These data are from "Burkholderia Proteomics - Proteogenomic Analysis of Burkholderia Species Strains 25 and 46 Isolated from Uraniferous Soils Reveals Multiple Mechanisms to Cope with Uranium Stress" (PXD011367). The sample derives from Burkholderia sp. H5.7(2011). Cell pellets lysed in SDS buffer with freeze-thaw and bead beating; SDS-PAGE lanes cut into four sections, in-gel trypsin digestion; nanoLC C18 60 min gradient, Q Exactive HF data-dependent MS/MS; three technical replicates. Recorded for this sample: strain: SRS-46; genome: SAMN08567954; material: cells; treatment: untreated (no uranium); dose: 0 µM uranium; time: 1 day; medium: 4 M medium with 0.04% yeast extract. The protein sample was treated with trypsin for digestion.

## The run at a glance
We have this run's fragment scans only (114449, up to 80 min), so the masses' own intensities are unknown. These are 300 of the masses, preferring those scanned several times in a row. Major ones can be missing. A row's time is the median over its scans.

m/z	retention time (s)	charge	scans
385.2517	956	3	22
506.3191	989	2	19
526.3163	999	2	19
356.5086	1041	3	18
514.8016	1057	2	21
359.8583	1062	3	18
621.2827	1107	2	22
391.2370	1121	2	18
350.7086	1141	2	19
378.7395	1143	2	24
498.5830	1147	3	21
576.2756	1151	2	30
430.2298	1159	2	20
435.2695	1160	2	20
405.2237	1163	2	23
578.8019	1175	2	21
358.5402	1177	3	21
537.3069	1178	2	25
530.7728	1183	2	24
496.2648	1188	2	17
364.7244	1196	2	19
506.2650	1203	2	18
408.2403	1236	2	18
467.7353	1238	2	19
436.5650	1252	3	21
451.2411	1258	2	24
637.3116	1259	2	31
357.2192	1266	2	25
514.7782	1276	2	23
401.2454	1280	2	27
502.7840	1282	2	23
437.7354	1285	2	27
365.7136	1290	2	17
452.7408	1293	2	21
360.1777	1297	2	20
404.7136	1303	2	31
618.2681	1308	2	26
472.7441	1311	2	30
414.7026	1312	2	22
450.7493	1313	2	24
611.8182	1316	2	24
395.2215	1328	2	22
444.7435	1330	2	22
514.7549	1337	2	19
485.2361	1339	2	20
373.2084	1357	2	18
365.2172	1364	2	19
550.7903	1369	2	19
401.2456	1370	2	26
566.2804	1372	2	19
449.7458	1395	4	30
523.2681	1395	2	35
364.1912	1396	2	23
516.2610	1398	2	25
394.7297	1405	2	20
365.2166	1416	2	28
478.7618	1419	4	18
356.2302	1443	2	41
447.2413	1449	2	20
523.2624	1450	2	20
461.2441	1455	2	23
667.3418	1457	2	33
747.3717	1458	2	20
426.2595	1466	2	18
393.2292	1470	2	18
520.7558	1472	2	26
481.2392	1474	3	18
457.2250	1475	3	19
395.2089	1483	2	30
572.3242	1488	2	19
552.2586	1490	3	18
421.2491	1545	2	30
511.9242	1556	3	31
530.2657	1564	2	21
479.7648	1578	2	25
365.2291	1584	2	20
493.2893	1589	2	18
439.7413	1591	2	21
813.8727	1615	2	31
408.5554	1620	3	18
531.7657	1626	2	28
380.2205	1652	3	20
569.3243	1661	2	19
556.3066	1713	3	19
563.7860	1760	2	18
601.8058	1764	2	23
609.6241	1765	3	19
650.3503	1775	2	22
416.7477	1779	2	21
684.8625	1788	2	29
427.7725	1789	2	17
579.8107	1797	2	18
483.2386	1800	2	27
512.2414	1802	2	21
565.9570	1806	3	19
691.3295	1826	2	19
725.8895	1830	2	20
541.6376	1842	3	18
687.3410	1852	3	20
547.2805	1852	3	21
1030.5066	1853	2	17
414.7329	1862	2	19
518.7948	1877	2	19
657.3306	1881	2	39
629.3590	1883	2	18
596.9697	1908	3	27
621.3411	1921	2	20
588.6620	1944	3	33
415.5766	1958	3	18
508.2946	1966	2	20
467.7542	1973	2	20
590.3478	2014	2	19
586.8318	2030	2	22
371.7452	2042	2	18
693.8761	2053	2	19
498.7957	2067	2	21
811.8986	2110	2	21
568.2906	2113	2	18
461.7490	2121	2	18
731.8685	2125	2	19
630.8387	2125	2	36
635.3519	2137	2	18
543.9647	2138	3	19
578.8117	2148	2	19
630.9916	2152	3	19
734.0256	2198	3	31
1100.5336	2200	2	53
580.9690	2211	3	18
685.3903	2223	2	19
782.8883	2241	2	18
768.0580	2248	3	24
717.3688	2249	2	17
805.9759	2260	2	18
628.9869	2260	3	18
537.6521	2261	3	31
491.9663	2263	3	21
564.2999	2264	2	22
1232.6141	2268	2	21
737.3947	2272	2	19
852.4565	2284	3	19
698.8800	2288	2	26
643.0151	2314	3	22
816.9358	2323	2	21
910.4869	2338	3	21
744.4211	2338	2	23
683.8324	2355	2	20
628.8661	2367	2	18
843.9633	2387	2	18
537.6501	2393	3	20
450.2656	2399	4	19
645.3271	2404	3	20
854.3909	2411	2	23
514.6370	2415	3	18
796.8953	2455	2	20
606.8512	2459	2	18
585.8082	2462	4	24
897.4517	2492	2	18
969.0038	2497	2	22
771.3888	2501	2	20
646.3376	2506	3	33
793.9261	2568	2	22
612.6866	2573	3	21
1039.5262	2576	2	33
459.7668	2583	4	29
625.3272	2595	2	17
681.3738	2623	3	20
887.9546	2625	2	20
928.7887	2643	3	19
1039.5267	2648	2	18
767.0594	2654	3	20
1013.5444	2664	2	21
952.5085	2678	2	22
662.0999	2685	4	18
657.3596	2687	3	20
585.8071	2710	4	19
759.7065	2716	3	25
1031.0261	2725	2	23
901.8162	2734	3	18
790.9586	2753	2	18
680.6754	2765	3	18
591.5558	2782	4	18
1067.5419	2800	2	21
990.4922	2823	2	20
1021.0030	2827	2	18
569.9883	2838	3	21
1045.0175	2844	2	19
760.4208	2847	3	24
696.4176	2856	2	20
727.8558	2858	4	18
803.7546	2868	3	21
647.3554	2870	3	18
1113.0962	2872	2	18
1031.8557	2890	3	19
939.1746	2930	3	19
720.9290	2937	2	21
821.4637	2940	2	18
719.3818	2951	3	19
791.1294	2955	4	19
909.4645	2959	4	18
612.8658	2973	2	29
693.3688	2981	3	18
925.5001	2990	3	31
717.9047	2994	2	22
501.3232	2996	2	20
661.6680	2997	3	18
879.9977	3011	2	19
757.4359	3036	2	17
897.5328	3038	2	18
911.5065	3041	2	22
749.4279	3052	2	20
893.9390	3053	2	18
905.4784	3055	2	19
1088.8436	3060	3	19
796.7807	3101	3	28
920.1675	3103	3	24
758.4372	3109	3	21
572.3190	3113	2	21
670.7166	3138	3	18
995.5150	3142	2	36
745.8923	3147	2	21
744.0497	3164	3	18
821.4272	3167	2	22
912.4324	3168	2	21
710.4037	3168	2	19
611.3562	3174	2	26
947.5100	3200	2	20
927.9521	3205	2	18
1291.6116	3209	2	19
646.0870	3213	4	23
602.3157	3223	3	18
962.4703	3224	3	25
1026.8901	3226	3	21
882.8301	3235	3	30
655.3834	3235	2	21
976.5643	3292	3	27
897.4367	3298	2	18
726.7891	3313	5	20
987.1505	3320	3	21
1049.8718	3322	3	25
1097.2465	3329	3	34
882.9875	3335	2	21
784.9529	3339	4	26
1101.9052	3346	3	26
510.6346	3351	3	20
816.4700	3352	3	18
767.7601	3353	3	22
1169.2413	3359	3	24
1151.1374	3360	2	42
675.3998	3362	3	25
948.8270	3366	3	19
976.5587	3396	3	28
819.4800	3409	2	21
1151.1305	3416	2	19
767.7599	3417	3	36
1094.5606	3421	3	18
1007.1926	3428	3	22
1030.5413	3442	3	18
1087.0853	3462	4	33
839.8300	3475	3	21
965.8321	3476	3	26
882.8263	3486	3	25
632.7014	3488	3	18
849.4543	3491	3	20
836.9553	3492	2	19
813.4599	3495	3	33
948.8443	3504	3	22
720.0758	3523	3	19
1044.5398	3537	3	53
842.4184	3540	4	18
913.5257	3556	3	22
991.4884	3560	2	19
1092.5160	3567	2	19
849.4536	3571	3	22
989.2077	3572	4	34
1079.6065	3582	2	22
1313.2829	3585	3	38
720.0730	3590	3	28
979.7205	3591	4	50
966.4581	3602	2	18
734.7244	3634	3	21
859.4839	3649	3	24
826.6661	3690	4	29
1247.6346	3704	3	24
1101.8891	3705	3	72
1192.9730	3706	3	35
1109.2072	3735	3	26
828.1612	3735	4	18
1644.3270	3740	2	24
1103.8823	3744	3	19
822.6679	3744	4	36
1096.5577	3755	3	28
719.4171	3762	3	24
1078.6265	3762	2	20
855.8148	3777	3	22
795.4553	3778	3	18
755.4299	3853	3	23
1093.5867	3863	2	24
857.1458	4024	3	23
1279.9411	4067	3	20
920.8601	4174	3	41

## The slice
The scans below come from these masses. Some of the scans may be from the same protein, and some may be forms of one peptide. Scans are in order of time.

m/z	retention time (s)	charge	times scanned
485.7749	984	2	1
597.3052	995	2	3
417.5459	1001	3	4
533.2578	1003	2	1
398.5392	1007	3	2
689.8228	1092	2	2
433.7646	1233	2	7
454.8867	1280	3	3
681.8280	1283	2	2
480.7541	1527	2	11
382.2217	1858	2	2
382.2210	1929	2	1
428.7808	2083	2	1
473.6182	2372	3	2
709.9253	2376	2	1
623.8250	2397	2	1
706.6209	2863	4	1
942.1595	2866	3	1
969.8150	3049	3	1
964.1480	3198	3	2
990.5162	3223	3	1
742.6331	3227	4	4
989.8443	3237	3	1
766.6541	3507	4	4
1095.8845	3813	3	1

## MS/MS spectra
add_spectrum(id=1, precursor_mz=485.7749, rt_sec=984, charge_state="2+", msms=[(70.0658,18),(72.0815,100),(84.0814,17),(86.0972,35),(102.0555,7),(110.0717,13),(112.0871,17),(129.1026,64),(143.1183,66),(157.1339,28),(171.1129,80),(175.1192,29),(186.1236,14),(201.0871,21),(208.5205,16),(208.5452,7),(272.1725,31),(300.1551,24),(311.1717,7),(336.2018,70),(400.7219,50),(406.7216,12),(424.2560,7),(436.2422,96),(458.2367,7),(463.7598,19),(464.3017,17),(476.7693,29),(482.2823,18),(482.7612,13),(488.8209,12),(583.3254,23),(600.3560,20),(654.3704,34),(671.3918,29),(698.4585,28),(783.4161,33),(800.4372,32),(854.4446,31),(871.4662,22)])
Potential peptides:
- VAEATARPR [99%]
Peak annotations: 70.0658 immonium P; 72.0815 immonium V; 102.0555 immonium E; 112.0871 immonium R-NH3; 143.1183 a2; 171.1129 b2; 175.1192 y1; 201.0871 internal-AE; 272.1725 y2; 300.1551 b3; 336.2018 y6^2; 400.7219 y7^2; 436.2422 y8^2; 476.7693 precursor-H2O^2; 482.2823 y4-NH3; 583.3254 y5-NH3; 600.3560 y5; 654.3704 y6-NH3; 671.3918 y6; 783.4161 y7-NH3; 800.4372 y7; 854.4446 y8-NH3; 871.4662 y8

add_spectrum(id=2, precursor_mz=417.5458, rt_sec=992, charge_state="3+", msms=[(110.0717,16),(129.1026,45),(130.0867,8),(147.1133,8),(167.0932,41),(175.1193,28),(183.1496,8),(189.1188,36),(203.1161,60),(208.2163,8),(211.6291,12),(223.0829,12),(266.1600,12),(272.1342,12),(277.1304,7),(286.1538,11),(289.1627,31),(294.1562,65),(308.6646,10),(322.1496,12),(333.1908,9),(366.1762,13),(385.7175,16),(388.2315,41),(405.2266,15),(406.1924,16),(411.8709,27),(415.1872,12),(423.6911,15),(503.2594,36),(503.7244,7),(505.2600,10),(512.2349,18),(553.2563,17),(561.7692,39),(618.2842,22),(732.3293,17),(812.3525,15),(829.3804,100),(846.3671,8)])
Potential peptides:
- KVH(+57.02)PNDDVNR [90%]
Peak annotations: 110.0717 immonium H; 175.1193 y1; 203.1161 b3-NH3^2; 211.6291 b3^2; 266.1600 internal-VH(+57.02)-CO; 272.1342 y2-NH3; 277.1304 y7^3; 289.1627 y2; 294.1562 internal-VH(+57.02); 308.6646 b5-NH3^2; 366.1762 b6-NH3^2; 388.2315 y3; 405.2266 b3-NH3; 406.1924 y7-H2O^2; 411.8709 precursor-NH3^3; 423.6911 b7-NH3^2; 503.2594 y4; 503.7244 y8-NH3^2; 512.2349 y8^2; 553.2563 y9-NH3^2; 561.7692 y9^2; 618.2842 y5; 732.3293 y6; 812.3525 y7-NH3; 829.3804 y7

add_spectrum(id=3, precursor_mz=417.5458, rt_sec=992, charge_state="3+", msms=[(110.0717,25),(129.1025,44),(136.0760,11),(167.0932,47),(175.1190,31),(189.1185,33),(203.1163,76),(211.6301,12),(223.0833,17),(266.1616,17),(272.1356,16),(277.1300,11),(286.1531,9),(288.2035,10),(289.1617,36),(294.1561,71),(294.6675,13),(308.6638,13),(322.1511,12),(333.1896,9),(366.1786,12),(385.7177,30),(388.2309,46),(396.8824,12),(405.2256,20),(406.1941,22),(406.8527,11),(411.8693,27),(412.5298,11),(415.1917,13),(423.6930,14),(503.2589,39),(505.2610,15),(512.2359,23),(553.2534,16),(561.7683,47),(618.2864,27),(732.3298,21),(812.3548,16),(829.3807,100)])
The same precursor as scan 2 and at about the same time. The peaks in common include scan 2's y3, y4, y5, y6, y7, y7^3, y8^2 and y9^2.
Potential peptides:
- KVH(+57.02)PNDDVNR [90%]
Peak annotations: 110.0717 immonium H; 175.1190 y1; 203.1163 b3-NH3^2; 211.6301 b3^2; 266.1616 internal-VH(+57.02)-CO; 272.1356 y2-NH3; 277.1300 y7^3; 289.1617 y2; 294.1561 internal-VH(+57.02); 308.6638 b5-NH3^2; 366.1786 b6-NH3^2; 388.2309 y3; 405.2256 b3-NH3; 406.1941 y7-H2O^2; 411.8693 precursor-NH3^3; 415.1917 y7^2; 423.6930 b7-NH3^2; 503.2589 y4; 512.2359 y8^2; 553.2534 y9-NH3^2; 561.7683 y9^2; 618.2864 y5; 732.3298 y6; 812.3548 y7-NH3; 829.3807 y7

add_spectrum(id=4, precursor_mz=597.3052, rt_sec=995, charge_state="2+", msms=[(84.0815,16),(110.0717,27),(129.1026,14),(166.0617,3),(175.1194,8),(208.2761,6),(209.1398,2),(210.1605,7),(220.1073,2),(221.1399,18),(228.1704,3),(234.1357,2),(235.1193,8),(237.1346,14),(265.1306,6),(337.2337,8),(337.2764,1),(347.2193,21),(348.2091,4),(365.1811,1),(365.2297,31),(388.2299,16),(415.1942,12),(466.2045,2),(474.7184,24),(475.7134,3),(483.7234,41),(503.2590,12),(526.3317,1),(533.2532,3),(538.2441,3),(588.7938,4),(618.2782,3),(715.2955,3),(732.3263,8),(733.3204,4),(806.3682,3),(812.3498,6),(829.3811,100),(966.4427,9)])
Relative to scan 2, this peptide measures about 57.02 Da lighter. The peaks in common include scan 2's y1, y3, y4, y5, y6 and y7. Shifted by that mass, divided by the ion's charge: that scan's y8^2 to 483.7234, y9^2 to 533.2532.
Potential peptides:
- KVHPNDDVNR [99%]
Peak annotations: 84.0815 immonium K-NH3; 110.0717 immonium H; 175.1194 y1; 209.1398 internal-VH-CO; 210.1605 b2-H2O; 228.1704 b2; 235.1193 internal-HP; 237.1346 internal-VH; 337.2337 a3; 347.2193 b3-H2O; 365.2297 b3; 388.2299 y3; 415.1942 y7^2; 474.7184 y8-H2O^2; 483.7234 y8^2; 503.2590 y4; 533.2532 y9^2; 588.7938 precursor-NH3^2; 618.2782 y5; 715.2955 y6-NH3; 732.3263 y6; 812.3498 y7-NH3; 829.3811 y7; 966.4427 y8

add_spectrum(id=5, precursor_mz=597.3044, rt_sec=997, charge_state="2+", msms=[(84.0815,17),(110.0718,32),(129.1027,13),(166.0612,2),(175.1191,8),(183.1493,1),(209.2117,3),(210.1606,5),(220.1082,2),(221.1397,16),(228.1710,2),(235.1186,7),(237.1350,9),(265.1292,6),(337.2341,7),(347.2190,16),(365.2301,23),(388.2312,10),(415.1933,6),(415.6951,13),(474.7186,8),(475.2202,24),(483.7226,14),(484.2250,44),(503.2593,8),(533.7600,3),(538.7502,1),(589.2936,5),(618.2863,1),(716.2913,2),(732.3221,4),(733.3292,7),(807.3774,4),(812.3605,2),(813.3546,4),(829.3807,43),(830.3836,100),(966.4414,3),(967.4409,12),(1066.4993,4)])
The same precursor as scan 4 and at about the same time. Recurring here: scan 4's y3, y4, y5, y6, y7, y7^2, y8 and y8^2.
Potential peptides:
- KVHPNDDVNR [99%]
Peak annotations: 84.0815 immonium K-NH3; 110.0718 immonium H; 175.1191 y1; 210.1606 b2-H2O; 228.1710 b2; 337.2341 a3; 347.2190 b3-H2O; 365.2301 b3; 388.2312 y3; 415.1933 y7^2; 474.7186 y8-H2O^2; 483.7226 y8^2; 503.2593 y4; 618.2863 y5; 732.3221 y6; 812.3605 y7-NH3; 829.3807 y7; 966.4414 y8

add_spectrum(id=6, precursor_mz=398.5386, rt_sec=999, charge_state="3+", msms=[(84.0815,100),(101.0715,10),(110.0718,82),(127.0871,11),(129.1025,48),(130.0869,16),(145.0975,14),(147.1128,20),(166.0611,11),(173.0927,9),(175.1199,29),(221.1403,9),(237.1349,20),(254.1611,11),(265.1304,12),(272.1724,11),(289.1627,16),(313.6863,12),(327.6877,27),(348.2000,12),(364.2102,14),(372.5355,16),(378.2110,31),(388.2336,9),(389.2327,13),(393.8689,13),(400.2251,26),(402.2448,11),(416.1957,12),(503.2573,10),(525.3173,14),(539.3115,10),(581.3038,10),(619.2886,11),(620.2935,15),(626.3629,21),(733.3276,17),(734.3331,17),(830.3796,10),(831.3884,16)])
The same neutral mass as scan 5, in a different charge state and at about the same time. The peaks in common include scan 5's y1, y3 and y4.
Potential peptides:
- KVHPNDDVNR [90%]
Peak annotations: 84.0815 immonium K-NH3; 110.0718 immonium H; 175.1199 y1; 289.1627 y2; 348.2000 b3-NH3; 388.2336 y3; 503.2573 y4

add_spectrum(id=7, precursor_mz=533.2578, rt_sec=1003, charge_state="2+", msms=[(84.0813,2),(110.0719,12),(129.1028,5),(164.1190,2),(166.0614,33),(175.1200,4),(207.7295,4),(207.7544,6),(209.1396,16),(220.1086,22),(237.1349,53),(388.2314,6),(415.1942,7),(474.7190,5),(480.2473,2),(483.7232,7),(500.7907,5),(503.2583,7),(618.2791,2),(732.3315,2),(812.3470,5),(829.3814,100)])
Compared with scan 6, the neutral mass is about 128.09 Da lighter. Shared peaks include scan 6's y1, y3 and y4.
Potential peptides:
- VHPNDDVNR [99%]
Peak annotations: 110.0719 immonium H; 175.1200 y1; 209.1396 a2; 237.1349 b2; 388.2314 y3; 415.1942 y7^2; 474.7190 y8-H2O^2; 483.7232 y8^2; 503.2583 y4; 618.2791 y5; 732.3315 y6; 812.3470 y7-NH3; 829.3814 y7

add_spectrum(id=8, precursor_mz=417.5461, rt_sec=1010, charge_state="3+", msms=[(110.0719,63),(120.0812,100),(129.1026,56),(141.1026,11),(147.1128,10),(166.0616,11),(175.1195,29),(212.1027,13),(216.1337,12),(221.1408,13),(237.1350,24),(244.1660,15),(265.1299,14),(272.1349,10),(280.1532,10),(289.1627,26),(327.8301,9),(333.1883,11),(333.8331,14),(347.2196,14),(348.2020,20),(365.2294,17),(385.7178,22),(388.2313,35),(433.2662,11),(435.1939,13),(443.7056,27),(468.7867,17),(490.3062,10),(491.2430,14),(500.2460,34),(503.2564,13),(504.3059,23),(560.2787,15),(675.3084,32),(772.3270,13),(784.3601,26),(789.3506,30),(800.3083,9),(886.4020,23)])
Potential peptides:
- KVHPNDD(+57.02)VNR [40%]
- KVHPND(+57.02)DVNR [35%]
Peak annotations (best match): 110.0719 immonium H; 175.1195 y1; 212.1027 internal-PN; 237.1350 internal-VH; 272.1349 y2-NH3; 280.1532 b5-NH3^2; 289.1627 y2; 347.2196 b3-H2O; 348.2020 b3-NH3; 365.2294 b3; 388.2313 y3; 435.1939 y7-NH3^2; 443.7056 y7^2; 560.2787 y4; 675.3084 y5; 772.3270 y6-NH3; 789.3506 y6; 886.4020 y7

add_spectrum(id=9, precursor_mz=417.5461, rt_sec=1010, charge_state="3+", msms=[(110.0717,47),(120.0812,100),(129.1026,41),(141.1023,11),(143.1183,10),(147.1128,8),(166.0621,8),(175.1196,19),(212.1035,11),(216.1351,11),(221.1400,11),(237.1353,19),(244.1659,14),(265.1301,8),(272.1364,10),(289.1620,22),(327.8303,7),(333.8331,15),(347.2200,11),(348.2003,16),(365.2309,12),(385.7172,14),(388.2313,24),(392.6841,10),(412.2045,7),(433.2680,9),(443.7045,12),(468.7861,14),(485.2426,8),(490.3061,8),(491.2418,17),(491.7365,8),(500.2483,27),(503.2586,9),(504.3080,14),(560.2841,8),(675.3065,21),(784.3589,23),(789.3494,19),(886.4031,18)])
The same precursor as scan 2 and at about the same time. A modification may sit on another residue here, which would move the fragments between the two sites. Shared peaks include scan 2's y1, y2, y3 and y4.
Potential peptides:
- KVHPND(+57.02)DVNR [55%]
- KVHPNDD(+57.02)VNR [20%]
Peak annotations (best match): 110.0717 immonium H; 175.1196 y1; 272.1364 y2-NH3; 289.1620 y2; 347.2200 b3-H2O; 348.2003 b3-NH3; 365.2309 b3; 388.2313 y3; 443.7045 y7^2; 485.2426 y4-H2O; 503.2586 y4; 675.3065 y5; 789.3494 y6; 886.4031 y7

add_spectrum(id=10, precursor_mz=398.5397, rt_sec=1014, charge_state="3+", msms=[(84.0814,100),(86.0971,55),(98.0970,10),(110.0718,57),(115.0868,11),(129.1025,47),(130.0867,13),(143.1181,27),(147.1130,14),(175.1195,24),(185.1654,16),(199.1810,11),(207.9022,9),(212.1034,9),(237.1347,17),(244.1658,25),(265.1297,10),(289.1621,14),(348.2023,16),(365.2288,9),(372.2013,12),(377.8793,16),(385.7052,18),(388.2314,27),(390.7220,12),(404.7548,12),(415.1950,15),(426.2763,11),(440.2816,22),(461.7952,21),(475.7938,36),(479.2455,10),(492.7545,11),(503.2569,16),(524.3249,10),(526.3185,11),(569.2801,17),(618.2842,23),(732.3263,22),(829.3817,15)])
The same neutral mass as scan 4, in a different charge state and at about the same time. Recurring here: scan 4's b3, y1, y3, y4, y5, y6, y7 and y7^2.
Potential peptides:
- KVHPNDDVNR [99%]
Peak annotations: 84.0814 immonium K-NH3; 110.0718 immonium H; 175.1195 y1; 289.1621 y2; 348.2023 b3-NH3; 365.2288 b3; 388.2314 y3; 415.1950 y7^2; 503.2569 y4; 618.2842 y5; 732.3263 y6; 829.3817 y7

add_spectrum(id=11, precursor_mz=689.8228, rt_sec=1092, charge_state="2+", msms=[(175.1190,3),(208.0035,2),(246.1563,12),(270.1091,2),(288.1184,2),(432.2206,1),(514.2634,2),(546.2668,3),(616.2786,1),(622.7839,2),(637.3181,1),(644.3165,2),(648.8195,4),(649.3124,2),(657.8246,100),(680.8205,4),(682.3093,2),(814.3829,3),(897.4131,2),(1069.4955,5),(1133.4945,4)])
Potential peptides:
- ASELM(+15.99)GGERGEAR [90%]
Peak annotations: 175.1190 y1; 246.1563 y2; 270.1091 b3-H2O; 288.1184 b3; 432.2206 y4; 546.2668 y10^2; 657.8246 precursor-CH4SO^2; 680.8205 precursor-H2O^2; 814.3829 y8-NH3; 1069.4955 b11-CH4SO; 1133.4945 b11

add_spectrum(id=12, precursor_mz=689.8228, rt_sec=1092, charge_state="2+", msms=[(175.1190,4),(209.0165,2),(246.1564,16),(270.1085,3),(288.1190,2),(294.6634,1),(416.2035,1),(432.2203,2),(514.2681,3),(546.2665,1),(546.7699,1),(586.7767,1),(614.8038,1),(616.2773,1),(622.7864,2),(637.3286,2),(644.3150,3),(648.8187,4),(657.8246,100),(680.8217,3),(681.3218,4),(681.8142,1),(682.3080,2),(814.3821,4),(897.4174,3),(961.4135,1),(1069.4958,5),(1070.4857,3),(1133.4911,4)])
The same precursor as scan 11 and at about the same time. Recurring here: scan 11's b3, b11, y1, y2, y4 and y10^2.
Potential peptides:
- ASELM(+15.99)GGERGEAR [90%]
Peak annotations: 175.1190 y1; 246.1564 y2; 270.1085 b3-H2O; 288.1190 b3; 416.2035 y8^2; 432.2203 y4; 514.2681 y10-CH4SO^2; 546.2665 y10^2; 546.7699 y10^2 iso1; 657.8246 precursor-CH4SO^2; 680.8217 precursor-H2O^2; 681.3218 precursor-H2O^2 iso1; 814.3821 y8-NH3; 961.4135 y9-NH3; 1069.4958 b11-CH4SO; 1133.4911 b11

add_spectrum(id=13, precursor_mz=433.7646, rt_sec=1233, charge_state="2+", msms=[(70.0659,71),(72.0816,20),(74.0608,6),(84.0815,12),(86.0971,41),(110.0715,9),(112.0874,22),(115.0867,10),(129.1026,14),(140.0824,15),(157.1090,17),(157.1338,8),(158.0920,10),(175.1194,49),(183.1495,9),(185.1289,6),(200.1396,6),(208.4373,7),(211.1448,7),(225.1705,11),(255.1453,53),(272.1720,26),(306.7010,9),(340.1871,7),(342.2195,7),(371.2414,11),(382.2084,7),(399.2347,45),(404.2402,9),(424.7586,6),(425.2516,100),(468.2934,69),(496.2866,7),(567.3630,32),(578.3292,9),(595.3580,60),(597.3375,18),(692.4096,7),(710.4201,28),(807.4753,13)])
Potential peptides:
- RLEPVPR [99%]
Peak annotations: 70.0659 immonium P; 72.0816 immonium V; 86.0971 immonium L/I; 112.0874 immonium R-NH3; 157.1090 y1-H2O; 158.0920 y1-NH3; 175.1194 y1; 255.1453 y2-NH3; 272.1720 y2; 340.1871 internal-LEP; 371.2414 y3; 382.2084 b3-NH3; 399.2347 b3; 424.7586 precursor-H2O^2; 425.2516 precursor-NH3^2; 468.2934 y4; 496.2866 b4; 567.3630 a5; 578.3292 b5-NH3; 595.3580 b5; 597.3375 y5; 692.4096 b6; 710.4201 y6

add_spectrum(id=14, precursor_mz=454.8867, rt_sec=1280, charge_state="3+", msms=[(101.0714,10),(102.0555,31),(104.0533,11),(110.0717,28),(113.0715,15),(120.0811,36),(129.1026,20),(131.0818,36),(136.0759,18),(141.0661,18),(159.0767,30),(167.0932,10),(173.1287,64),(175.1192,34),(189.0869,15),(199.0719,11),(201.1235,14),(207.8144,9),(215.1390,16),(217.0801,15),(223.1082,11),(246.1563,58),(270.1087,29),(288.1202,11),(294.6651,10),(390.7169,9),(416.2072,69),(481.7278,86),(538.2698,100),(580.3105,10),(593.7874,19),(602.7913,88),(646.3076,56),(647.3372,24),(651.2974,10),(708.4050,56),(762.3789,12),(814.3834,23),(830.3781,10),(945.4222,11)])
Compared with scan 11, this peptide measures about 15.99 Da lighter. Recurring here: scan 11's b3, y1 and y2. Moved by the same mass, divided by the ion's charge: scan 11's y10^2 to 538.2698.
Potential peptides:
- ASELMGGERGEAR [99%]
Peak annotations: 102.0555 immonium E; 104.0533 immonium M; 131.0818 a2; 141.0661 b2-H2O; 159.0767 b2; 175.1192 y1; 189.0869 internal-SE-CO; 199.0719 internal-SE-H2O; 217.0801 internal-SE; 246.1563 y2; 270.1087 b3-H2O; 288.1202 b3; 294.6651 y5^2; 416.2072 y8^2; 481.7278 y9^2; 538.2698 y10^2; 593.7874 y11-H2O^2; 602.7913 y11^2; 646.3076 y12^2; 814.3834 y8-NH3; 945.4222 y9-NH3

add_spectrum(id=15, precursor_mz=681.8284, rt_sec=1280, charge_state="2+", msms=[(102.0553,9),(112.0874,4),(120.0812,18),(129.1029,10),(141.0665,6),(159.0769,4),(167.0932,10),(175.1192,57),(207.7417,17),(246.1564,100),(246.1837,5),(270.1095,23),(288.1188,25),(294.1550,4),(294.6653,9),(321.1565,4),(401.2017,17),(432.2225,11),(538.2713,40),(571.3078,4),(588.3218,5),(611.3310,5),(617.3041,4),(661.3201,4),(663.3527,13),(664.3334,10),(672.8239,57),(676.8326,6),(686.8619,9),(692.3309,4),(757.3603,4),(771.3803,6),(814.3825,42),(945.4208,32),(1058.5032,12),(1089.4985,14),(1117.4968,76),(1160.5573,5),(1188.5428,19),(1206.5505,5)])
The same neutral mass as scan 14, at another charge and at about the same time. Recurring here: that scan's b2, b3, y1, y2 and y10^2.
Potential peptides:
- ASELMGGERGEAR [99%]
Peak annotations: 102.0553 immonium E; 112.0874 immonium R-NH3; 141.0665 b2-H2O; 159.0769 b2; 175.1192 y1; 246.1564 y2; 270.1095 b3-H2O; 288.1188 b3; 401.2017 b4; 432.2225 y4; 538.2713 y10^2; 588.3218 y5; 672.8239 precursor-H2O^2; 757.3603 y7-NH3; 814.3825 y8-NH3; 945.4208 y9-NH3; 1058.5032 y10-NH3; 1089.4985 a11; 1117.4968 b11; 1188.5428 b12

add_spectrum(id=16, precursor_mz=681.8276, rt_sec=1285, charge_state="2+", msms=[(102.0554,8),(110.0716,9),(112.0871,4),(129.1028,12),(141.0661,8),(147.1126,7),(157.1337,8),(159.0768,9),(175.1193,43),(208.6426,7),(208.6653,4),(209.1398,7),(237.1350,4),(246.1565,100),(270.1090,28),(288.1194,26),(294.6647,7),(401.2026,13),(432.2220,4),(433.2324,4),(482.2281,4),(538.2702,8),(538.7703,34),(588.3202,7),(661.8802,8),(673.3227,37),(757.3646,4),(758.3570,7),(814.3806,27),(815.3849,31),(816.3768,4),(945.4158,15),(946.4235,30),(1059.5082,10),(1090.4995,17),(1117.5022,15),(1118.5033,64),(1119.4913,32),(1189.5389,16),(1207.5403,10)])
Same precursor as scan 15 and at about the same time. The peaks in common include that scan's b3, b4, b11, y1, y2, y4, y5 and y10^2.
Potential peptides:
- ASELMGGERGEAR [99%]
Peak annotations: 102.0554 immonium E; 112.0871 immonium R-NH3; 141.0661 b2-H2O; 159.0768 b2; 175.1193 y1; 246.1565 y2; 270.1090 b3-H2O; 288.1194 b3; 401.2026 b4; 432.2220 y4; 538.2702 y10^2; 588.3202 y5; 757.3646 y7-NH3; 814.3806 y8-NH3; 945.4158 y9-NH3; 1117.5022 b11

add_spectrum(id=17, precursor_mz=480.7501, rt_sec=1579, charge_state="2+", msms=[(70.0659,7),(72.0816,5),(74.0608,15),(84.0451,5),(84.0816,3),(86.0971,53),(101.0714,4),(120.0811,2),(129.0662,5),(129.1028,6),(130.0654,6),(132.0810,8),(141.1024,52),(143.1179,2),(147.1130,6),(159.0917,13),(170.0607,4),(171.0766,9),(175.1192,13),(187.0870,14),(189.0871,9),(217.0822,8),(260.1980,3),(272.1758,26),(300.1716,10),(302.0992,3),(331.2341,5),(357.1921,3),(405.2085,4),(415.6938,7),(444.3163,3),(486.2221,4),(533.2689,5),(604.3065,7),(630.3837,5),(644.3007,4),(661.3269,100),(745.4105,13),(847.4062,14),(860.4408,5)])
Potential peptides:
- LWGAQTER [99%]
Peak annotations: 74.0608 immonium T; 84.0451 immonium E-H2O; 86.0971 immonium L/I; 101.0714 immonium Q; 129.0662 internal-GA; 159.0917 immonium W; 175.1192 y1; 272.1758 a2; 300.1716 b2; 357.1921 b3; 405.2085 y3; 415.6938 y7-NH3^2; 533.2689 y4; 604.3065 y5; 644.3007 y6-NH3; 661.3269 y6; 847.4062 y7

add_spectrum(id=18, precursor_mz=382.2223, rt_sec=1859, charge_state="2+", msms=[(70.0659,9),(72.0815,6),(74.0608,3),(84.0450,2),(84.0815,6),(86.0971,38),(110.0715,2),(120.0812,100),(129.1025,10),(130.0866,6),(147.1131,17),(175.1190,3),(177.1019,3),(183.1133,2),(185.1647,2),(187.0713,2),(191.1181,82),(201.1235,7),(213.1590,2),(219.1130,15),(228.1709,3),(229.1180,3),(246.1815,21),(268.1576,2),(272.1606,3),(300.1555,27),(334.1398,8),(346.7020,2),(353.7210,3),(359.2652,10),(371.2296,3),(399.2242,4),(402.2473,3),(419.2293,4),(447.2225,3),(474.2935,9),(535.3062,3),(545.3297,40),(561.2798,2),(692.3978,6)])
Potential peptides:
- AFADIVK [95%]
Peak annotations: 72.0815 immonium V; 84.0815 immonium K-NH3; 86.0971 immonium L/I; 120.0812 immonium F; 129.1025 y1-H2O; 130.0866 y1-NH3; 147.1131 y1; 185.1647 internal-IV-CO; 187.0713 internal-AD; 191.1181 a2; 201.1235 internal-DI-CO; 213.1590 internal-IV; 219.1130 b2; 228.1709 y2-H2O; 229.1180 internal-DI; 246.1815 y2; 300.1555 internal-ADI; 334.1398 internal-FAD; 346.7020 y6^2; 359.2652 y3; 399.2242 internal-ADIV; 447.2225 internal-FADI; 474.2935 y4; 545.3297 y5; 692.3978 y6

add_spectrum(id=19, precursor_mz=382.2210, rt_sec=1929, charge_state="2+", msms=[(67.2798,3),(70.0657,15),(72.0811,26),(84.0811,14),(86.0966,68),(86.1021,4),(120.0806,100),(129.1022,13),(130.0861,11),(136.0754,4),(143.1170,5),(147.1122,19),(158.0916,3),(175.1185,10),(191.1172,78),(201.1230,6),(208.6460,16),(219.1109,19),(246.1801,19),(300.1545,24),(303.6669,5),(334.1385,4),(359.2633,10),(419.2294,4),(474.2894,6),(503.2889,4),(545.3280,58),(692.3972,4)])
Same precursor as scan 18. Recurring here: scan 18's b2, y1, y2, y3, y4, y5 and y6.
Potential peptides:
- AFADIVK [95%]
Peak annotations: 72.0811 immonium V; 84.0811 immonium K-NH3; 86.0966 immonium L/I; 120.0806 immonium F; 129.1022 y1-H2O; 130.0861 y1-NH3; 147.1122 y1; 191.1172 a2; 219.1109 b2; 246.1801 y2; 300.1545 internal-ADI; 334.1385 internal-FAD; 359.2633 y3; 474.2894 y4; 545.3280 y5; 692.3972 y6

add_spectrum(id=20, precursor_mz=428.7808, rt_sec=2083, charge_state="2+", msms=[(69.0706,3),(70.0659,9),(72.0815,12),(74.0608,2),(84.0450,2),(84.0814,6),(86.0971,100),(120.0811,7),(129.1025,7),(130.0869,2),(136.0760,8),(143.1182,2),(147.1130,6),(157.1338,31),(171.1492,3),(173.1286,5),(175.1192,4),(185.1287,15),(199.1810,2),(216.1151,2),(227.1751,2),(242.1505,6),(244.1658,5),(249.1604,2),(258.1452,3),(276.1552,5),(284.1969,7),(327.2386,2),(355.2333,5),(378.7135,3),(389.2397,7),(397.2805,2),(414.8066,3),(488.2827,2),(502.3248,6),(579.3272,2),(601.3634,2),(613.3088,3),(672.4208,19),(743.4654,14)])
Potential peptides:
- IAGILLEK [99%]
Peak annotations: 84.0450 immonium E-H2O; 84.0814 immonium K-NH3; 86.0971 immonium L/I; 129.1025 y1-H2O; 130.0869 y1-NH3; 147.1130 y1; 157.1338 a2; 185.1287 b2; 199.1810 internal-IL-CO; 227.1751 internal-IL; 242.1505 b3; 258.1452 y2-H2O; 276.1552 y2; 284.1969 internal-GIL; 327.2386 a4; 355.2333 b4; 389.2397 y3; 397.2805 internal-GILL; 502.3248 y4; 743.4654 y7

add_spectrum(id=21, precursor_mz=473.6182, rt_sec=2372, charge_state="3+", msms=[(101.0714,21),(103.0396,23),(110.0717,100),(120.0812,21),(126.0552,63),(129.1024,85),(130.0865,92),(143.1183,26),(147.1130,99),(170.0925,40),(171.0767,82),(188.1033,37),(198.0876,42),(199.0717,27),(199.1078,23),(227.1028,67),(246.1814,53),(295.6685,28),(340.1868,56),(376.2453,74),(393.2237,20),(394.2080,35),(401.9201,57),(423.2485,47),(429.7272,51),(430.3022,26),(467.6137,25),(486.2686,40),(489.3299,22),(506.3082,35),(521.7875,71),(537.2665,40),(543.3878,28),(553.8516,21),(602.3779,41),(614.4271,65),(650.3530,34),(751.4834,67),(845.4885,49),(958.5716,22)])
Potential peptides:
- QSPELIHALAIVK [99%]
Peak annotations: 101.0714 a1; 110.0717 immonium H; 129.1024 y1-H2O; 130.0865 y1-NH3; 147.1130 y1; 188.1033 a2; 198.0876 b2-H2O; 199.0717 b2-NH3; 199.1078 internal-PE-CO; 227.1028 internal-PE; 246.1814 y2; 340.1868 internal-PEL; 376.2453 y7^2; 393.2237 internal-HALA; 394.2080 b7-H2O^2; 401.9201 y11^3; 429.7272 b8-H2O^2; 430.3022 y4; 467.6137 precursor-H2O^3; 486.2686 b9-H2O^2; 489.3299 y9^2; 521.7875 b10-H2O^2; 537.2665 b5-H2O; 543.3878 y5; 553.8516 y10^2; 602.3779 y11^2; 614.4271 y6; 650.3530 b6-H2O; 751.4834 y7

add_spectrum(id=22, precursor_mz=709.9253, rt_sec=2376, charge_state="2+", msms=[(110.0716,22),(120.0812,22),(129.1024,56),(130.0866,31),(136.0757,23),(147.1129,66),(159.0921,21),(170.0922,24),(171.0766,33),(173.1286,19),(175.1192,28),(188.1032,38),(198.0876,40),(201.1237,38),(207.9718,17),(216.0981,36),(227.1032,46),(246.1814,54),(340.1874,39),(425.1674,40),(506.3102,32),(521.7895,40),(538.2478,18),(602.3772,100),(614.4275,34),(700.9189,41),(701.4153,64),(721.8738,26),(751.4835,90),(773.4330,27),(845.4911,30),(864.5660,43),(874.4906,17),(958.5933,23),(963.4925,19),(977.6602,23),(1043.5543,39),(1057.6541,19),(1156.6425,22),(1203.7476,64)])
Same neutral mass as scan 21, in a different charge state and at about the same time. Recurring here: scan 21's y1, y2, y6, y7 and y11^2.
Potential peptides:
- QSPELIHALAIVK [99%]
Peak annotations: 110.0716 immonium H; 129.1024 y1-H2O; 130.0866 y1-NH3; 147.1129 y1; 188.1032 a2; 198.0876 b2-H2O; 216.0981 b2; 227.1032 internal-PE; 246.1814 y2; 340.1874 internal-PEL; 425.1674 b4-NH3; 521.7895 b10-H2O^2; 538.2478 b5-NH3; 602.3772 y11^2; 614.4275 y6; 700.9189 precursor-H2O^2; 701.4153 precursor-NH3^2; 751.4835 y7; 864.5660 y8; 977.6602 y9; 1043.5543 b10-NH3; 1156.6425 b11-NH3; 1203.7476 y11

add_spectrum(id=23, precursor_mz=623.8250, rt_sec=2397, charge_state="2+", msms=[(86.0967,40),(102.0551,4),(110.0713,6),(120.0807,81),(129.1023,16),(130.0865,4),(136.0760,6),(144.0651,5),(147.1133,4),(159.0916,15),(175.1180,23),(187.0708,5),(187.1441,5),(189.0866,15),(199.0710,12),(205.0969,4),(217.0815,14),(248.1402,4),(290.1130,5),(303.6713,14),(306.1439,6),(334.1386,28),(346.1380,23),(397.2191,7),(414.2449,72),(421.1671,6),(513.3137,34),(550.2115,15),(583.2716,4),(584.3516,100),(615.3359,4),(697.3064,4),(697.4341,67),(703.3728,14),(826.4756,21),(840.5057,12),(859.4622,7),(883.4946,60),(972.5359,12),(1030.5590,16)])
Potential peptides:
- DTFGEIAVPAAR [99%]
Peak annotations: 86.0967 immonium L/I; 102.0551 immonium E; 120.0807 immonium F; 175.1180 y1; 187.0708 internal-GE; 189.0866 a2; 199.0710 b2-H2O; 205.0969 internal-FG; 217.0815 b2; 306.1439 internal-TFG; 334.1386 internal-FGE; 346.1380 b3-H2O; 397.2191 y4-NH3; 414.2449 y4; 421.1671 b4; 513.3137 y5; 550.2115 b5; 584.3516 y6; 697.4341 y7; 826.4756 y8; 883.4946 y9; 1030.5590 y10

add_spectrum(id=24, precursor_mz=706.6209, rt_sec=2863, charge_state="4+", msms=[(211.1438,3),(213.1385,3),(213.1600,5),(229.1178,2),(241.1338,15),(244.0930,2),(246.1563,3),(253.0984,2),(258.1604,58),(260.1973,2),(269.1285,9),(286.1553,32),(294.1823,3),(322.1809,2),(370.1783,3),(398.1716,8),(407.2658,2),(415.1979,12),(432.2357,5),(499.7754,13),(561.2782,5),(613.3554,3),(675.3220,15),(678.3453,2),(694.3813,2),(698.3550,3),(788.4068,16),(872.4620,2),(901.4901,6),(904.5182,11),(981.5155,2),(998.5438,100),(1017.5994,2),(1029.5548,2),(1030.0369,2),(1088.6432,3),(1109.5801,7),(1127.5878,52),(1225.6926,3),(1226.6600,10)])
Potential peptides:
- IVENFYDAQHANPVHALPISAFELK [90%]
Peak annotations: 213.1600 b2; 260.1973 y2; 613.3554 y11^2; 678.3453 y24^4; 694.3813 y6; 904.5182 y8; 1017.5994 y9; 1029.5548 y19^2; 1088.6432 y10; 1225.6926 y11

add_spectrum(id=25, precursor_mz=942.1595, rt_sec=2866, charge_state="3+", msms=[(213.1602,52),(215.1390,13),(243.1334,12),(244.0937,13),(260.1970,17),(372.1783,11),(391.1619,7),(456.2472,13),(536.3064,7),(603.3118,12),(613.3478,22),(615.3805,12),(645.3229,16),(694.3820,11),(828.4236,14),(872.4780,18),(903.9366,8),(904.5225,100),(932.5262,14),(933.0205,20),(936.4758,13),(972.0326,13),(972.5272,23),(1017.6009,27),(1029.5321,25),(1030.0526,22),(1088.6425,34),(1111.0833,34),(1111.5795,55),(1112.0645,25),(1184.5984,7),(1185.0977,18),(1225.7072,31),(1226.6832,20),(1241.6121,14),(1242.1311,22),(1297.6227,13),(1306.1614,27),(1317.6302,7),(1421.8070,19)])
Potential peptides:
- IVENFYDAQHANPVHALPISAFELK selected as M+1 [99%]
Peak annotations: 213.1602 b2; 215.1390 internal-EL-CO; 243.1334 internal-EL; 244.0937 internal-EN; 260.1970 y2; 391.1619 internal-ENF; 456.2472 b4; 536.3064 y4; 603.3118 b5; 613.3478 y11^2; 645.3229 internal-PISAFE; 694.3820 y6; 872.4780 y16^2; 903.9366 b16^2; 904.5225 y8; 972.0326 y18^2; 972.5272 y18^2 iso1; 1017.6009 y9; 1029.5321 y19^2; 1088.6425 y10; 1111.0833 y20^2; 1111.5795 y20^2 iso1; 1184.5984 y21^2; 1185.0977 y21^2 iso1; 1225.7072 y11; 1241.6121 y22^2; 1297.6227 y23-NH3^2; 1306.1614 y23^2; 1421.8070 y13

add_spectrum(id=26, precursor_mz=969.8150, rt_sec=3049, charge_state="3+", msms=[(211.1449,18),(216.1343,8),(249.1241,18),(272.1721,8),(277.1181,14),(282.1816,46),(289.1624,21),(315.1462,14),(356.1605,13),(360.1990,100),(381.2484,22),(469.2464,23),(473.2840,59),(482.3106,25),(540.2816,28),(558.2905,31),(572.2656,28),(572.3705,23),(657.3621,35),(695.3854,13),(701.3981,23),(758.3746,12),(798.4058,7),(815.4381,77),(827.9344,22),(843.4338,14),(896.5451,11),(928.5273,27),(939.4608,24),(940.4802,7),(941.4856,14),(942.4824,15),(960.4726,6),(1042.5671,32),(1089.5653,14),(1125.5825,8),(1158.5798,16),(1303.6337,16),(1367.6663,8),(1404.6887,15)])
Potential peptides:
- EFPLAVWQTGSGTQTNM(+15.99)NLNEVIANR selected as M+1 [98%]
Peak annotations: 211.1449 internal-PL; 249.1241 a2; 277.1181 b2; 282.1816 internal-PLA; 289.1624 y2; 315.1462 internal-WQ; 356.1605 b3-H2O; 360.1990 y3; 381.2484 internal-PLAV; 469.2464 b4-H2O; 473.2840 y4; 540.2816 b5-H2O; 558.2905 b5; 657.3621 b6; 695.3854 internal-PLAVWQ; 701.3981 y6; 758.3746 y13-NH3^2; 798.4058 y7-NH3; 815.4381 y7; 843.4338 b7; 928.5273 y8; 1042.5671 y9; 1303.6337 y11; 1404.6887 y12

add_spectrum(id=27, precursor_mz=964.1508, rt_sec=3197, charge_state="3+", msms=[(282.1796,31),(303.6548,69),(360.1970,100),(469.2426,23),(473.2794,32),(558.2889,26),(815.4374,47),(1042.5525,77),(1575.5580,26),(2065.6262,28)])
Potential peptides:
- EFPLAVWQTGSGTQTNMNLNEVIANR [60%]
Peak annotations: 282.1796 internal-PLA; 360.1970 y3; 469.2426 b4-H2O; 473.2794 y4; 558.2889 b5; 815.4374 y7; 1042.5525 y9

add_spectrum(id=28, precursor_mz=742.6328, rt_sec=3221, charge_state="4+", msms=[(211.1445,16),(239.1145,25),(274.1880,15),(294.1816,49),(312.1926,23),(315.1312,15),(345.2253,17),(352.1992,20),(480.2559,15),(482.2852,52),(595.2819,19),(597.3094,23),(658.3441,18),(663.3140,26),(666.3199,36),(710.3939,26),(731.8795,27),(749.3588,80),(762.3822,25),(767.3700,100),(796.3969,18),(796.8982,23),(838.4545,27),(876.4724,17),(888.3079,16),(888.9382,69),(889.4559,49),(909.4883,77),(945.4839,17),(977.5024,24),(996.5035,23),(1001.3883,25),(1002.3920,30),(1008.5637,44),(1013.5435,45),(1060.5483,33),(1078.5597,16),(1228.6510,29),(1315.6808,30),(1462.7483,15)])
Potential peptides:
- THLQDATPLTLGQEFSGYVAQLDHGIR [99%]
Peak annotations: 211.1445 internal-PL; 239.1145 b2; 294.1816 internal-TPL-H2O; 312.1926 internal-TPL; 315.1312 internal-QDA; 345.2253 y3; 352.1992 b3; 480.2559 b4; 482.2852 y4; 595.2819 b5; 597.3094 y5; 658.3441 y12^2; 666.3199 b6; 710.3939 y6; 731.8795 y13^2; 749.3588 b7-H2O; 767.3700 b7; 796.3969 y14^2; 796.8982 y14^2 iso1; 838.4545 y7; 888.9382 y16^2; 909.4883 y8; 945.4839 y17^2; 977.5024 b9; 1008.5637 y9; 1060.5483 b10-H2O; 1078.5597 b10; 1228.6510 y11; 1315.6808 y12; 1462.7483 y13

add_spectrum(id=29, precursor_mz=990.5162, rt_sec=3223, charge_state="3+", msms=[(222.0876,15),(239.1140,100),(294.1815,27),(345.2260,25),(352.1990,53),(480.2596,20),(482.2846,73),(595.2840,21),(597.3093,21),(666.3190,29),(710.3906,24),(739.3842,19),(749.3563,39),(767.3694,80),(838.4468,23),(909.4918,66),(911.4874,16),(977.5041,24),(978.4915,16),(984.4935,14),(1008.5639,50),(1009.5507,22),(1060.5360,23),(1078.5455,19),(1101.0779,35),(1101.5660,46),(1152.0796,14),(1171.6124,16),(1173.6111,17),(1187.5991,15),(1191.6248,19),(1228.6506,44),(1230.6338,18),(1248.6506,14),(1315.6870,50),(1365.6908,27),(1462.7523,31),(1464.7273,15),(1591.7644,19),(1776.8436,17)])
Potential peptides:
- THLQDATPLTLGQ(+0.98)EFSGYVAQLDHGIR selected as M+1 [65%]
- THLQDATPLTLGQEFSGYVAQLDHGIR selected as M+2 [25%]
Peak annotations (best match): 239.1140 b2; 345.2260 y3; 352.1990 b3; 480.2596 b4; 482.2846 y4; 595.2840 b5; 597.3093 y5; 666.3190 b6; 710.3906 y6; 749.3563 b7-H2O; 767.3694 b7; 838.4468 y7; 909.4918 y8; 977.5041 b9; 984.4935 precursor-NH3^3; 1008.5639 y9; 1060.5360 b10-H2O; 1078.5455 b10; 1101.5660 y20^2; 1152.0796 y21^2; 1171.6124 y10; 1173.6111 b11-H2O; 1187.5991 y22^2; 1191.6248 b11; 1228.6506 y11; 1230.6338 b12-H2O; 1248.6506 b12; 1315.6870 y12; 1365.6908 y25^2; 1462.7523 y13; 1591.7644 y14

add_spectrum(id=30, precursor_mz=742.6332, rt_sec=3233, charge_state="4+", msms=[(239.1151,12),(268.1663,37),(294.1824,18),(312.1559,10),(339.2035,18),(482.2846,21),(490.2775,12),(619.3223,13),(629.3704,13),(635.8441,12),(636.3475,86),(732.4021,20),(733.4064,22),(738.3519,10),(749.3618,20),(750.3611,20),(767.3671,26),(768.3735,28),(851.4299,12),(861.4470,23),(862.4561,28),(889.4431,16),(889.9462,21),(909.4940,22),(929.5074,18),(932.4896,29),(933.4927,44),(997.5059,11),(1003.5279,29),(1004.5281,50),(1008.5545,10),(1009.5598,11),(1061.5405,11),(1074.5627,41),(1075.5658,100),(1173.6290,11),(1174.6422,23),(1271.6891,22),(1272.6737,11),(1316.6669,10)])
Same precursor as scan 28 and at about the same time. The peaks in common include that scan's b2, b7, y4, y8 and y9.
Potential peptides:
- THLQDATPLTLGQEFSGYVAQLDHGIR [60%]
Peak annotations: 239.1151 b2; 482.2846 y4; 749.3618 b7-H2O; 767.3671 b7; 851.4299 y15-H2O^2; 889.9462 b17-H2O^2; 909.4940 y8; 1008.5545 y9; 1009.5598 y9 iso1; 1061.5405 b10-NH3; 1173.6290 b11-H2O

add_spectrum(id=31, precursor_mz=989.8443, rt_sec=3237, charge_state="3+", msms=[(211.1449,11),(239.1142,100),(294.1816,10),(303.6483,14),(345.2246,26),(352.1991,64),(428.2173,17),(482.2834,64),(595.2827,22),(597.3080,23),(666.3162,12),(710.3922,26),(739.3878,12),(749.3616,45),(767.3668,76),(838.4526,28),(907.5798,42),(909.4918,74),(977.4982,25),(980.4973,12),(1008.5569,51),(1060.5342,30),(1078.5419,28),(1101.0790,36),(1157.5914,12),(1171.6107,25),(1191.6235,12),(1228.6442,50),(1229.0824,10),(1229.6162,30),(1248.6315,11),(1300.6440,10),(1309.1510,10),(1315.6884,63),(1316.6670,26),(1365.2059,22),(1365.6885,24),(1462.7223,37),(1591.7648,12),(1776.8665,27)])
Same neutral mass as scan 28, in a different charge state and at about the same time. Shared peaks include that scan's y5, y6, y7, y8, y9, y11, y12 and y13.
Potential peptides:
- THLQDATPLTLGQEFSGYVAQLDHGIR [99%]
Peak annotations: 211.1449 internal-PL; 239.1142 b2; 345.2246 y3; 352.1991 b3; 482.2834 y4; 595.2827 b5; 597.3080 y5; 666.3162 b6; 710.3922 y6; 749.3616 b7-H2O; 767.3668 b7; 838.4526 y7; 909.4918 y8; 977.4982 b9; 1008.5569 y9; 1060.5342 b10-H2O; 1078.5419 b10; 1101.0790 y20^2; 1171.6107 y10; 1191.6235 b11; 1228.6442 y11; 1315.6884 y12; 1365.2059 y25^2; 1462.7223 y13; 1591.7648 y14; 1776.8665 y16

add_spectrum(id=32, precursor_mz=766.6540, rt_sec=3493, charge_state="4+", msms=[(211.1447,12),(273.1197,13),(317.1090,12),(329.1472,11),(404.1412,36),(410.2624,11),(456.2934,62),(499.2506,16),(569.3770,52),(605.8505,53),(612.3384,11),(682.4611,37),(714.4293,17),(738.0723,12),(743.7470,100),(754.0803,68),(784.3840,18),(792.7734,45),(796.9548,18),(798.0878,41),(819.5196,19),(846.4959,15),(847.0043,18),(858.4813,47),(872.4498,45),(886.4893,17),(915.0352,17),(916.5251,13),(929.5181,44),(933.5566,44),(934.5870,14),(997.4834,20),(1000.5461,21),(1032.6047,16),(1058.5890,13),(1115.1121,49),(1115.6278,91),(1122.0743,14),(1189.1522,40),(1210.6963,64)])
Potential peptides:
- GQSSNDVFPTAMHVAAAYAIVNHLLPALR [90%]
Peak annotations: 273.1197 b3; 317.1090 internal-SND; 329.1472 internal-NDV; 404.1412 internal-SSND; 410.2624 y7^2; 456.2934 y4; 569.3770 y5; 682.4611 y6; 743.7470 y21^3; 792.7734 y22^3; 796.9548 y15^2; 819.5196 y7; 846.4959 y16^2; 847.0043 y16^2 iso1; 915.0352 y17^2; 916.5251 y8-NH3; 933.5566 y8; 1115.1121 y21^2

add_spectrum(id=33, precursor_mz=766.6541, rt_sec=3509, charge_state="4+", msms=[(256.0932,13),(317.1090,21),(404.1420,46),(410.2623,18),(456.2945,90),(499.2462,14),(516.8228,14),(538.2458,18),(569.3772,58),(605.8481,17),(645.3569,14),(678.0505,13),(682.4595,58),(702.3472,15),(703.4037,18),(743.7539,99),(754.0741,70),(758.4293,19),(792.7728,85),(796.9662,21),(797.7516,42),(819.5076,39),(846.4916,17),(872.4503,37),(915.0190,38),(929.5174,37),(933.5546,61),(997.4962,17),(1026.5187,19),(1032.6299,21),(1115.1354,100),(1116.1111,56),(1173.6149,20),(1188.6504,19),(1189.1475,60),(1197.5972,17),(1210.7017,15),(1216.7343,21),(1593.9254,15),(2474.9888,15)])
Same precursor as scan 32 and at about the same time. Shared peaks include scan 32's y7^2, y8, y15^2, y16^2, y17^2, y21^2, y21^3 and y22^3.
Potential peptides:
- GQSSNDVFPTAMHVAAAYAIVNHLLPALR [90%]
Peak annotations: 256.0932 b3-NH3; 317.1090 internal-SND; 404.1420 internal-SSND; 410.2623 y7^2; 456.2945 y4; 516.8228 y9^2; 538.2458 internal-PTAMH; 569.3772 y5; 682.4595 y6; 743.7539 y21^3; 792.7728 y22^3; 796.9662 y15^2; 819.5076 y7; 846.4916 y16^2; 915.0190 y17^2; 933.5546 y8; 1032.6299 y9; 1115.1354 y21^2; 1188.6504 y22^2; 1216.7343 y11

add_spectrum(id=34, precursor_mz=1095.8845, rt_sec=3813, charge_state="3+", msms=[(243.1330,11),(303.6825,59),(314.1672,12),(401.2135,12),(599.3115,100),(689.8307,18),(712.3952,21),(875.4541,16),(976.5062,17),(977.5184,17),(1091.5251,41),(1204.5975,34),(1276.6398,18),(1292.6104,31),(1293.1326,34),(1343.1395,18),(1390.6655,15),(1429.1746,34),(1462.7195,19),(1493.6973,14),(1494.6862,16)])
Potential peptides: no reliable match

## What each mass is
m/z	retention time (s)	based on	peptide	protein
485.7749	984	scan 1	VAEATARPR	a variant or close relative of 2Fe-2S ferredoxin (A0A0J5VW34)
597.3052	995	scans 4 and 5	KVHPNDDVNR	fumC
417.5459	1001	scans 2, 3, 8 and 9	KVH(+57.02)PNDDVNR	fumC
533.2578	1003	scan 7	VHPNDDVNR	fumC
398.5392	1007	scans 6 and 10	KVHPNDDVNR	fumC
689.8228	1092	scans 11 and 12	ASELM(+15.99)GGERGEAR	fumC
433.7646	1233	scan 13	RLEPVPR	2Fe-2S ferredoxin (A0A0J5VW34)
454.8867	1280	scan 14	ASELMGGERGEAR	fumC
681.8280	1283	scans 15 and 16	ASELMGGERGEAR	fumC
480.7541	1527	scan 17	LWGAQTER	fumC
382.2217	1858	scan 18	AFADIVK	fumC
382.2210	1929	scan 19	AFADIVK	fumC
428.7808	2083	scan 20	IAGILLEK	ruvA
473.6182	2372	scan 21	QSPELIHALAIVK	fumC
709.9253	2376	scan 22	QSPELIHALAIVK	fumC
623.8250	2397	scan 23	DTFGEIAVPAAR	fumC
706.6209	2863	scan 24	IVENFYDAQHANPVHALPISAFELK	2Fe-2S ferredoxin (A0A0J5VW34)
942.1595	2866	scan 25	IVENFYDAQHANPVHALPISAFELK selected as M+1	2Fe-2S ferredoxin (A0A0J5VW34)
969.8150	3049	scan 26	EFPLAVWQTGSGTQTNM(+15.99)NLNEVIANR selected as M+1	fumC
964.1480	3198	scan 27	EFPLAVWQTGSGTQTNMNLNEVIANR (uncertain)	fumC, if the peptide is right
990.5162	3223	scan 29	THLQDATPLTLGQ(+0.98)EFSGYVAQLDHGIR selected as M+1 (uncertain)	a variant or close relative of fumC
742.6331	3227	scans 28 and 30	THLQDATPLTLGQEFSGYVAQLDHGIR	a variant or close relative of fumC
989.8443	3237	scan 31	THLQDATPLTLGQEFSGYVAQLDHGIR	a variant or close relative of fumC
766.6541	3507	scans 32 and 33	GQSSNDVFPTAMHVAAAYAIVNHLLPALR	fumC
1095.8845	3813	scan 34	unknown	-

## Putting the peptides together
- Scans 1, 13, 24 and 25: 3 peptides of 2Fe-2S ferredoxin (VL15_38075, A0A0J5VW34, Burkholderia cepacia) or of its close relatives.
- Scans 2, 3, 4, 5, 6, 7, 10, 11, 12, 14, 15, 16, 17, 18, 19, 21, 22, 23, 26, 28, 29, 31, 32 and 33: 10 peptides of Fumarate hydratase class II (fumC, A0A102KYT1, Burkholderia ubonensis) or of its close relatives. Scans 8, 9, 27 and 30 may belong here too.